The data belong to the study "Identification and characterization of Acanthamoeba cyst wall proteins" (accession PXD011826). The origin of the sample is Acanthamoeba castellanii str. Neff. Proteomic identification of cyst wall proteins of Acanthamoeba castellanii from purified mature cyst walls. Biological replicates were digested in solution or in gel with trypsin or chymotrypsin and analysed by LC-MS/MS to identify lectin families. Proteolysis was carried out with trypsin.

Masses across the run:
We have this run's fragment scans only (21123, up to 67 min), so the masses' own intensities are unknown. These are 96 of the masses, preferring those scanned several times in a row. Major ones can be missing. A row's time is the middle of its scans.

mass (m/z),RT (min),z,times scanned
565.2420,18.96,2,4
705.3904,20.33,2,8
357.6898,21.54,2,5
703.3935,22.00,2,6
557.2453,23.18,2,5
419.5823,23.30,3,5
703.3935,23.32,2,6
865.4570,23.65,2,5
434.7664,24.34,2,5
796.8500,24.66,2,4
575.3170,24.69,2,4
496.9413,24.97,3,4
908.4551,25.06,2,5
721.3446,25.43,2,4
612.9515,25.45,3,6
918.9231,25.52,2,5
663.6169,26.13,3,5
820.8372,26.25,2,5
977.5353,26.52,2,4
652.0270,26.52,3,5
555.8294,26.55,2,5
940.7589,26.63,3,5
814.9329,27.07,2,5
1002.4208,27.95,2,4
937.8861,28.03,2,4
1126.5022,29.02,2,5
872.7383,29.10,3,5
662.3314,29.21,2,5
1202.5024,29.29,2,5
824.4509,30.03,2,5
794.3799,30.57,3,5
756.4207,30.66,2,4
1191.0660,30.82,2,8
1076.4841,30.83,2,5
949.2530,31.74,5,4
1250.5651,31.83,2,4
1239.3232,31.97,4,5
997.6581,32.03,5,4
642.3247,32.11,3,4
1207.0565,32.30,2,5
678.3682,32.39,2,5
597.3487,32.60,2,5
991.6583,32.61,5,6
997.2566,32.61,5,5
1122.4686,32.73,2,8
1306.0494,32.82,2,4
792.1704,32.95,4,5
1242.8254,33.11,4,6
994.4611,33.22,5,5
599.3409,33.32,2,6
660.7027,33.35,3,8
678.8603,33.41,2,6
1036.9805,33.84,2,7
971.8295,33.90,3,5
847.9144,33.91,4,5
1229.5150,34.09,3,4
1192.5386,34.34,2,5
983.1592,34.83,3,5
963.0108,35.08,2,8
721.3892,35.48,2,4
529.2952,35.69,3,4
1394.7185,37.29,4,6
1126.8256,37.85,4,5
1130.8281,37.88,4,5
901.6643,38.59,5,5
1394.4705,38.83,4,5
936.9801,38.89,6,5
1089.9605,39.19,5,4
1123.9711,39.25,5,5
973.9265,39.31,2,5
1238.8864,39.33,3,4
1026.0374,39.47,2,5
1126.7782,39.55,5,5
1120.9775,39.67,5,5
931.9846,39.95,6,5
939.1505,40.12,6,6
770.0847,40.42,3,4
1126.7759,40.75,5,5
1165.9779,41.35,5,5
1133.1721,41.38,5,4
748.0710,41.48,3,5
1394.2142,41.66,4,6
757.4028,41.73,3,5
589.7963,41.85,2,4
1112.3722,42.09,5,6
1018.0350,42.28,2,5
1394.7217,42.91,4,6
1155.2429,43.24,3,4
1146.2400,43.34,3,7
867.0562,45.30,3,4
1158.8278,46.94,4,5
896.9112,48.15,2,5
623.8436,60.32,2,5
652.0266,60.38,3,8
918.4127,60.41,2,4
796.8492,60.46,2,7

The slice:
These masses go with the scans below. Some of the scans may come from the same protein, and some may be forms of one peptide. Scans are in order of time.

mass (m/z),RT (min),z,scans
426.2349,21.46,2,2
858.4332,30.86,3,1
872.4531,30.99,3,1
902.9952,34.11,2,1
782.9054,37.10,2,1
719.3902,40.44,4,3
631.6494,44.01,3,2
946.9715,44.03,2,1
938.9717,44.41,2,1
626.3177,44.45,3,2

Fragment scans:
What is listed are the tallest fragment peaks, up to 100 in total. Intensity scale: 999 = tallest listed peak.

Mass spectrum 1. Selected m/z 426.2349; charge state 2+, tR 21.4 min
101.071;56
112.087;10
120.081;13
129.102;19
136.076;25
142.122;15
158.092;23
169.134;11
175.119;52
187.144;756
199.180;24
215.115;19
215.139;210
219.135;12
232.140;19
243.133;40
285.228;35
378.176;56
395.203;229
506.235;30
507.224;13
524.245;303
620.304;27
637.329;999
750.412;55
Peak annotations: 175.119 y1 +R | 524.245 y4 +DYA | 637.329 y5 +I | 750.412 y6 +L | 215.139 b2 +TL | 158.092 y1-NH3 | 506.235 y4-H2O | 507.224 y4-NH3 | 620.304 y5-NH3 | 187.144 a2 | 112.087 imm. R-NH3 | 136.076 imm. Y
Peptide: TLIDYAR
Match confidence: 99%
Also possible: none close

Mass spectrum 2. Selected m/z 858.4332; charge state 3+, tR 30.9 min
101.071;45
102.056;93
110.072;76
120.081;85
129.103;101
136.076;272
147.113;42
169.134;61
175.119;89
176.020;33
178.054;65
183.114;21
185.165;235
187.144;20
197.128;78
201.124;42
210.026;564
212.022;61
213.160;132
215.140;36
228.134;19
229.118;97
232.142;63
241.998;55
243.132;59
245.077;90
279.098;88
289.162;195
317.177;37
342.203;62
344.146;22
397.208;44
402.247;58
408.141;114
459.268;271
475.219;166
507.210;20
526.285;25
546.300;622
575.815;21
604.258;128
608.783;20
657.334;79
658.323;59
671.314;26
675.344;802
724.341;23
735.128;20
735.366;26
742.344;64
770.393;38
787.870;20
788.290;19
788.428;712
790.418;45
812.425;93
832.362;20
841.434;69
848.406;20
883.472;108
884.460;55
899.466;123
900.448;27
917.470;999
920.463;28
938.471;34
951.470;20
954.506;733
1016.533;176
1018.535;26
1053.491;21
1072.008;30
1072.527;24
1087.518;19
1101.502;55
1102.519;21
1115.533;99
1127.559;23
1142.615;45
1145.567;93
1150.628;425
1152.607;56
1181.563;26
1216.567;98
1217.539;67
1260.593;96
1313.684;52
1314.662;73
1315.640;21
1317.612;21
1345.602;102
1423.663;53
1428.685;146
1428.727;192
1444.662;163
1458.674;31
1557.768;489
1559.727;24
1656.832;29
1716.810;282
Peak annotations: 175.119 y1 +R | 232.142 y2 +G | 289.162 y3 +G | 402.247 y4 +L | 459.268 y5 +G | 546.300 y6 +S | 675.344 y7 +E | 788.428 y8 +I | 917.470 y9 +E | 1016.533 y10 +V | 1423.663 y13 +YDE | 213.160 b2 +LV | 342.203 b3 +E | 812.425 b7 | 883.472 b8 +A | 954.506 b9 +A | 526.285 b10++ +P | 1150.628 b11 +V | 575.815 b11++ | 1313.684 b12 +Y | 1428.727 b13 +D | 1557.768 b14 +E | 1656.832 b15 +V | 657.334 y7-H2O | 658.323 y7-NH3 | 899.466 y9-H2O | 900.448 y9-NH3 | 185.165 a2 | 169.134 PV-CO internal | 197.128 PV internal | 201.124 VE-CO internal | 215.140 EI-CO internal | 228.134 GLG internal | 229.118 VE internal | 243.132 EI internal | 245.077 DE internal | 279.098 YD internal | 344.146 DEV internal | 408.141 YDE internal | 475.219 PVYD internal | 507.210 VYDE internal | 604.258 PVYDE internal | 102.056 imm. E | 110.072 imm. H | 136.076 imm. Y
Peptide: LVEYGIHAAPVYDEVEIESGLGGR
Match confidence: 99%
Also possible: none close

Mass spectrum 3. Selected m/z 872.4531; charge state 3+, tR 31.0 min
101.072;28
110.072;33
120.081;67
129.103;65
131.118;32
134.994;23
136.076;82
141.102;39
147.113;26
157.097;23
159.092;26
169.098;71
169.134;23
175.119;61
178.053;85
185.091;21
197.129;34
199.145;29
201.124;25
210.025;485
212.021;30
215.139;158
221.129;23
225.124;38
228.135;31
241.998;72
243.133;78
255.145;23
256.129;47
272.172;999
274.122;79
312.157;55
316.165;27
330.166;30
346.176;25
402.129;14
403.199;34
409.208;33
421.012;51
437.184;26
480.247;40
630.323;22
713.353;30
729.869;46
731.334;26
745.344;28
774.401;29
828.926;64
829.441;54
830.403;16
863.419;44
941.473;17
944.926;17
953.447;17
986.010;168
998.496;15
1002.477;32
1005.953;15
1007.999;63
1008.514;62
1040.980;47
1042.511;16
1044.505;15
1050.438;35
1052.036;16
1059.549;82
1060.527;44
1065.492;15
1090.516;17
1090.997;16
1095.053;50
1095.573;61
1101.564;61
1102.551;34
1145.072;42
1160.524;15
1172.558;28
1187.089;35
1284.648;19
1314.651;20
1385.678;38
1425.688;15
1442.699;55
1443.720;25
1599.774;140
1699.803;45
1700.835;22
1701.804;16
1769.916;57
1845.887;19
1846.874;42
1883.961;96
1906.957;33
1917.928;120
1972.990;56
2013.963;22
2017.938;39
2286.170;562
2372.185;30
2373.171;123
Peak annotations: 175.119 y1 +R | 272.172 y2 +P | 745.344 y6 | 1002.477 y8 +EK | 1101.564 y9 +V | 1314.651 y11 +NV | 1442.699 y12 +Q | 828.926 y14++ +TI | 1769.916 y15 +I | 1883.961 y16 +N | 986.010 y17++ +S | 1059.549 y18++ +F | 1095.053 y19++ +A | 2286.170 y20 +P | 2373.171 y21 +S | 1187.089 y21++ | 243.133 b2 +Q(+0.98)L | 330.166 b3 +S | 1060.527 b10 | 255.145 y2-NH3 | 1425.688 y12-NH3 | 713.353 y12-NH3++ | 225.124 b2-H2O | 312.157 b3-H2O | 409.208 b4-H2O | 480.247 b5-H2O | 941.473 b9-H2O | 1042.511 b10-H2O | 1284.648 b12-NH3 | 215.139 a2 | 141.102 PA-CO internal | 157.097 SP-CO internal | 169.098 PA internal | 185.091 SP internal | 199.145 VV internal | 201.124 LS internal | 228.135 NI internal | 256.129 SPA internal | 316.165 PAF internal | 403.199 SPAF internal | 630.323 PAFSNI internal | 101.072 imm. Q | 120.081 imm. F
Peptide: Q(+0.98)LSPAFSNITIQNVVEKEQTDPR
Match confidence: 80%
Also possible: QLSPAFSNITIQNVVEKEQTDPR as its M+1 isotope (10%)
A deamidated peptide is hard to tell from a heavier isotope of the unmodified one.

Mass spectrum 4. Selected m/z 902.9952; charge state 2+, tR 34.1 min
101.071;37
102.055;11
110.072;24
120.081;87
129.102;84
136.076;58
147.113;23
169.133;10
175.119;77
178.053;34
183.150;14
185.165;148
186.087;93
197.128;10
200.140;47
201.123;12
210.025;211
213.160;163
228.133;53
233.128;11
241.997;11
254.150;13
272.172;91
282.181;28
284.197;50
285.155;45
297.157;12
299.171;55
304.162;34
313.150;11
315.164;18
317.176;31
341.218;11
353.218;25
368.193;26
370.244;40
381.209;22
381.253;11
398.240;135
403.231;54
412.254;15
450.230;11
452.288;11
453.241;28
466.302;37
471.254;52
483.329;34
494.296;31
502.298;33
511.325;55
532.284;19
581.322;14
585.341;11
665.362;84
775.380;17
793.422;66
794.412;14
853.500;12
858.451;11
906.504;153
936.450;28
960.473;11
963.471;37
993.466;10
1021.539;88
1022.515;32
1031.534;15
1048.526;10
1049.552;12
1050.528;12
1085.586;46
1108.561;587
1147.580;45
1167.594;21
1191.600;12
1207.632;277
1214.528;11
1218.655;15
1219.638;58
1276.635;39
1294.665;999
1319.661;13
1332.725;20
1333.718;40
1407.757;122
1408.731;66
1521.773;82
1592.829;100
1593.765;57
Peak annotations: 175.119 y1 +R | 304.162 y2 +E | 403.231 y3 +V | 502.298 y4 +V | 665.362 y5 +Y | 793.422 y6 +Q | 906.504 y7 +L | 1021.539 y8 +D | 1108.561 y9 +S | 1207.632 y10 +V | 1294.665 y11 +S | 1407.757 y12 +I | 1592.829 y14 +AN | 213.160 b2 +LV | 284.197 b3 +A | 398.240 b4 +N | 511.325 b5 +I | 381.209 b4-NH3 | 494.296 b5-NH3 | 185.165 a2 | 370.244 a4 | 483.329 a5 | 186.087 AN internal | 200.140 NI-CO internal | 201.123 IS internal | 228.133 NI internal | 285.155 VAN internal | 297.157 NIS-H2O internal | 299.171 ANI internal | 315.164 NIS internal | 101.071 imm. Q | 102.055 imm. E | 136.076 imm. Y
Peptide: LVANISVSDLQYVVER
Match confidence: 99%
Also possible: none close

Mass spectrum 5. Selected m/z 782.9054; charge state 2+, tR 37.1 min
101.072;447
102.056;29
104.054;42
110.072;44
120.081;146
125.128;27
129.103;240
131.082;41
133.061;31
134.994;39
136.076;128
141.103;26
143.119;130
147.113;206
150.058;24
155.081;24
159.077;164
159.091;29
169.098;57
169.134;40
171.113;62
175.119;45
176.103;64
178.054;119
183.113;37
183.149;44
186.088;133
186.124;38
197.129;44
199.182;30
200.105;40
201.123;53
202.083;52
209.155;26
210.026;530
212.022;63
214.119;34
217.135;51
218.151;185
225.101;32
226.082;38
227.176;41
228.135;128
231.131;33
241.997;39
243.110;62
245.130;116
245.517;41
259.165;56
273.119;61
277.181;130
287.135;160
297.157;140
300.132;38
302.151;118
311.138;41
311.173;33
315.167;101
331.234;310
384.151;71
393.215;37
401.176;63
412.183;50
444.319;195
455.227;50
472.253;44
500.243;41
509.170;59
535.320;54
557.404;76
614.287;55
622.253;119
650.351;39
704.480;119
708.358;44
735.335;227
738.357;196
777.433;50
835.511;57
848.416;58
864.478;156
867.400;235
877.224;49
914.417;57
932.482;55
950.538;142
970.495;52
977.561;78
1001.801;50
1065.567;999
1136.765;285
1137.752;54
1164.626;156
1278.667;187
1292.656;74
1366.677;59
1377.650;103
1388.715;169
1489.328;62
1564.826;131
Peak annotations: 147.113 y1 +K | 218.151 y2 +A | 331.234 y3 +L | 444.319 y4 +L | 557.404 y5 +L | 704.480 y6 +F | 835.511 y7 +M | 950.538 y8 +D | 1065.567 y9 +D | 1164.626 y10 +V | 1278.667 y11 +N | 159.077 b2 +TG | 287.135 b3 +Q | 401.176 b4 +N | 500.243 b5 +V | 129.103 y1-H2O | 201.123 y2-NH3 | 1388.715 y12-H2O | 384.151 b4-NH3 | 131.082 a2 | 472.253 a5 | 300.132 GQN internal | 509.170 DDMF internal | 101.072 imm. Q | 104.054 imm. M | 120.081 imm. F
Peptide: TGQNVDDMFLLLAK
Match confidence: 99%
Also possible: none close

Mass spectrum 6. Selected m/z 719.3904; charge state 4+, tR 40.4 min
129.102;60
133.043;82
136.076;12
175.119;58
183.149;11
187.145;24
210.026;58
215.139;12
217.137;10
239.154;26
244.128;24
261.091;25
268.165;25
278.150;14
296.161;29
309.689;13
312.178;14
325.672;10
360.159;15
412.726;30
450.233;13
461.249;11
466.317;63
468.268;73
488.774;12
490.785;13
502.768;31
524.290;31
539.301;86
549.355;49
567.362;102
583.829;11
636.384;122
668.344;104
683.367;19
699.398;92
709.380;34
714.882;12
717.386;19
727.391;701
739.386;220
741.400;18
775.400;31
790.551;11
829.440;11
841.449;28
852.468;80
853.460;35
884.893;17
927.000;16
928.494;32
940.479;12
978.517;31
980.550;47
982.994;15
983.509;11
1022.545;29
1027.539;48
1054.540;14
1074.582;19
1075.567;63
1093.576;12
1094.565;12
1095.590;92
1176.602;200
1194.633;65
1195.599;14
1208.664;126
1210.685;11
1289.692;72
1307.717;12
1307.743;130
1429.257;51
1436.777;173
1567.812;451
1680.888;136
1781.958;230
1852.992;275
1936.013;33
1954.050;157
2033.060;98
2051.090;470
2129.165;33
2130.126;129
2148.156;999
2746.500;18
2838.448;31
Peak annotations: 175.119 y1 +R | 312.178 y2 +H | 468.268 y4 +GV | 539.301 y5 +A | 741.400 b6 | 1208.664 b11 | 1680.888 b15 | 717.386 b19+++ | 714.882 prec-H2O++++ | 133.043 imm. C(cam)
Peptide: RPLITC(+57.02)PPTATLMEVIDKLAN(+0.98)AGVHR
Match confidence: 30%
Also possible: RPLITC(+57.02)PPTATLMEVIDKLANAGVHR as its M+1 isotope (10%); anything else (60%)
A deamidated peptide is hard to tell from a heavier isotope of the unmodified one.

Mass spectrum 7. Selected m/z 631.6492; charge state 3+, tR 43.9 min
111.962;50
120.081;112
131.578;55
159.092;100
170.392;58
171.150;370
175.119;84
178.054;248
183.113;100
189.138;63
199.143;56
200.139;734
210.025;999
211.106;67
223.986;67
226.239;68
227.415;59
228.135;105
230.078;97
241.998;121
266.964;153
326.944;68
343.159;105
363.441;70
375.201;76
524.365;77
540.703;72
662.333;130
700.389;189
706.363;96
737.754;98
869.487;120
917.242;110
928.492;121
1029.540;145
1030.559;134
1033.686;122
Peak annotations: 175.119 y1 +R | 700.389 y5 | 928.492 y7 +VE | 1029.540 y8 +T | 662.333 y10++ +FM(+15.99) | 228.135 b2 +NL | 343.159 b3 +D | 211.106 b2-NH3 | 200.139 a2 | 375.201 NLF internal | 120.081 imm. F
Peptide: NLDNLFM(+15.99)TVEHFLQR
Match confidence: 99%
Also possible: none close

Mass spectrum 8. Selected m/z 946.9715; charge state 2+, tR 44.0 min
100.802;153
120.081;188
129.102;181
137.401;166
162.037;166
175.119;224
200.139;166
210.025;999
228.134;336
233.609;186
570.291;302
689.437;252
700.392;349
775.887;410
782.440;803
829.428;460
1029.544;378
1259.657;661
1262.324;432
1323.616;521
Same neutral mass as scan 7, at another charge and at about the same time. Recurring here: that scan's b2, y1, y5 and y8.
Peak annotations: 175.119 y1 +R | 700.392 y5 | 829.428 y6 +E | 1029.544 y8 +TV | 775.887 y12++ | 228.134 b2 +NL | 570.291 b5 +DNL | 1259.657 y10-CH4SO | 200.139 a2 | 120.081 imm. F
Peptide: NLDNLFM(+15.99)TVEHFLQR
Match confidence: 99%
Also possible: none close

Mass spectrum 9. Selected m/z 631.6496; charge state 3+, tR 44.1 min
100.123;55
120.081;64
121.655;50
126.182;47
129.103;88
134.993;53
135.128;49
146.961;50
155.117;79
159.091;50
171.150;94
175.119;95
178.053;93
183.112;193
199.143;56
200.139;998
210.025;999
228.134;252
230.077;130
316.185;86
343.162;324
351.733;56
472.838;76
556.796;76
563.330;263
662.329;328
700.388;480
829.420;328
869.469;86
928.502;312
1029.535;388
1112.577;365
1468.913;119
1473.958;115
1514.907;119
The same precursor as scan 7 and at about the same time. Shared peaks include scan 7's b2, b3, y1, y5, y7 and y10++.
Peak annotations: 175.119 y1 +R | 563.330 y4 +FLQ | 700.388 y5 +H | 928.502 y7 +VE | 662.329 y10++ +FM(+15.99)T | 228.134 b2 +NL | 343.162 b3 +D | 1112.577 y9-CH4SO | 200.139 a2 | 230.077 DN internal | 120.081 imm. F
Peptide: NLDNLFM(+15.99)TVEHFLQR
Match confidence: 99%
Also possible: none close

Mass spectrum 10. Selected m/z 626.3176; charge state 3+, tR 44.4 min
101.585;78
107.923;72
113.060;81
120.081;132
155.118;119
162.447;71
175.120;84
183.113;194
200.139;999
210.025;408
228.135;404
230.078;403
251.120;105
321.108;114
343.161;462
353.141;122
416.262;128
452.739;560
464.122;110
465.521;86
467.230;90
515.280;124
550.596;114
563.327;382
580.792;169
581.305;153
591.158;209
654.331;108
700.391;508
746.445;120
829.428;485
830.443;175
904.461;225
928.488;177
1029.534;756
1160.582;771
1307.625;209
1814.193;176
Against scan 7, this peptide measures about 15.99 Da lighter. Shared peaks include that scan's b2, b3, y1, y5, y7 and y8. Shifted by that mass, divided by the ion's charge: that scan's y10++ to 654.331.
Peak annotations: 175.120 y1 +R | 416.262 y3 +LQ | 563.327 y4 +F | 700.391 y5 +H | 829.428 y6 +E | 928.488 y7 +V | 1029.534 y8 +T | 515.280 y8++ | 1160.582 y9 +M | 580.792 y9++ | 654.331 y10++ +F | 228.135 b2 +NL | 343.161 b3 +D | 200.139 a2 | 230.078 DN internal | 120.081 imm. F
Peptide: NLDNLFMTVEHFLQR
Match confidence: 99%
Also possible: none close

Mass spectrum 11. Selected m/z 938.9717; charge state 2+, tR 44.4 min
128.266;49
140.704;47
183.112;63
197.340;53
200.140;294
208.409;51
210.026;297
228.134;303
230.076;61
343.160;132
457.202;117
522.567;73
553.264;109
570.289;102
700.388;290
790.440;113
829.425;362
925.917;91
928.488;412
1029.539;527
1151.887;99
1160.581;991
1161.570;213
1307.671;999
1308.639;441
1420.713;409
Same neutral mass as scan 10, at another charge and at about the same time. Shared peaks include scan 10's b2, b3, y5, y6, y7, y8 and y9.
Peak annotations: 700.388 y5 | 829.425 y6 +E | 928.488 y7 +V | 1029.539 y8 +T | 1160.581 y9 +M | 1307.671 y10 +F | 1420.713 y11 +L | 228.134 b2 +NL | 343.160 b3 +D | 457.202 b4 +N | 570.289 b5 +L | 553.264 b5-NH3 | 200.140 a2 | 230.076 DN internal
Peptide: NLDNLFMTVEHFLQR
Match confidence: 99%
Also possible: none close

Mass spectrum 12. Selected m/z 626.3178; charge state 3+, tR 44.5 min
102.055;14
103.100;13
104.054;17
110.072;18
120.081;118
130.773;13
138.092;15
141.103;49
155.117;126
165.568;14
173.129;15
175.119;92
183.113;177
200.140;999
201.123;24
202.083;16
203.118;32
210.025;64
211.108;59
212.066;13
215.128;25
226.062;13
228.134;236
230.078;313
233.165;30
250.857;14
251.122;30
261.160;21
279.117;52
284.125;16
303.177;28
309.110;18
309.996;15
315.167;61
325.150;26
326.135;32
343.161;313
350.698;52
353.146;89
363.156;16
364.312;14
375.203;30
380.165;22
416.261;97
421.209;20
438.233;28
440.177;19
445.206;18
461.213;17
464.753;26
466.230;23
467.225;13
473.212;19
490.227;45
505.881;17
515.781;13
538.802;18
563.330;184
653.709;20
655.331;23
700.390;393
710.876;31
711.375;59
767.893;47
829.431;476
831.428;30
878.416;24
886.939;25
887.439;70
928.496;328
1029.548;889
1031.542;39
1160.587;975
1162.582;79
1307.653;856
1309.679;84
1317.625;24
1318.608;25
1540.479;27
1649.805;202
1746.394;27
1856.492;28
Same precursor as scan 10 and at about the same time. Recurring here: that scan's y1, y3, y4, y5, y6, y7, y8 and y9.
Peak annotations: 175.119 y1 +R | 303.177 y2 +Q | 416.261 y3 +L | 563.330 y4 +F | 700.390 y5 +H | 350.698 y5++ | 829.431 y6 +E | 928.496 y7 +V | 464.753 y7++ | 1029.548 y8 +T | 1160.587 y9 +M | 1307.653 y10 +F | 710.876 y11++ +L | 767.893 y12++ +N | 1649.805 y13 +D | 228.134 b2 +NL | 343.161 b3 +D | 211.108 b2-NH3 | 325.150 b3-H2O | 326.135 b3-NH3 | 440.177 b4-NH3 | 200.140 a2 | 315.167 a3 | 173.129 TV-CO internal | 183.113 TV-H2O internal | 201.123 TV internal | 202.083 DN-CO internal | 230.078 DN internal | 233.165 LF-CO internal | 251.122 FM-CO internal | 261.160 LF internal | 279.117 FM internal | 375.203 NLF internal | 380.165 FMT internal | 467.225 TVEH internal | 490.227 DNLF internal | 102.055 imm. E | 104.054 imm. M | 110.072 imm. H | 120.081 imm. F
Peptide: NLDNLFMTVEHFLQR
Match confidence: 99%
Also possible: none close

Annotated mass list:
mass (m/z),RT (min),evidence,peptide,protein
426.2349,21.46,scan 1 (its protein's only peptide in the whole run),TLIDYAR,Proteasome subunit alpha type (L8GES1) (rests on one peptide)
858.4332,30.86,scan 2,LVEYGIHAAPVYDEVEIESGLGGR,CBS domain containing protein (L8GUU2)
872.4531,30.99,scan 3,Q(+0.98)LSPAFSNITIQNVVEKEQTDPR (uncertain),CBS domain containing protein (L8GUU2)
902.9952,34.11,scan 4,LVANISVSDLQYVVER,CBS domain containing protein (L8GUU2)
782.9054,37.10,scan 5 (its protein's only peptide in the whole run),TGQNVDDMFLLLAK,"Rab8/RabEfamily small GTPase, putative (L8HGZ3) (rests on one peptide)"
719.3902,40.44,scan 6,RPLITC(+57.02)PPTATLMEVIDKLAN(+0.98)AGVHR (only a guess),"CBS domain containing protein (L8GUU2), if the peptide is right"
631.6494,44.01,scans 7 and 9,NLDNLFM(+15.99)TVEHFLQR,CBS domain containing protein (L8GUU2)
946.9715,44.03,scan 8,NLDNLFM(+15.99)TVEHFLQR,CBS domain containing protein (L8GUU2)
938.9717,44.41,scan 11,NLDNLFMTVEHFLQR,CBS domain containing protein (L8GUU2)
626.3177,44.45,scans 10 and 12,NLDNLFMTVEHFLQR,CBS domain containing protein (L8GUU2)

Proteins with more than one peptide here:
- Scans 2, 3, 4, 7, 8, 9, 10, 11 and 12: 4 peptides of CBS domain containing protein (ACA1_128200, L8GUU2). These scans cover residues 25-48, 142-164 and 204-234 of its 308 residues. Scan 6 may belong here too.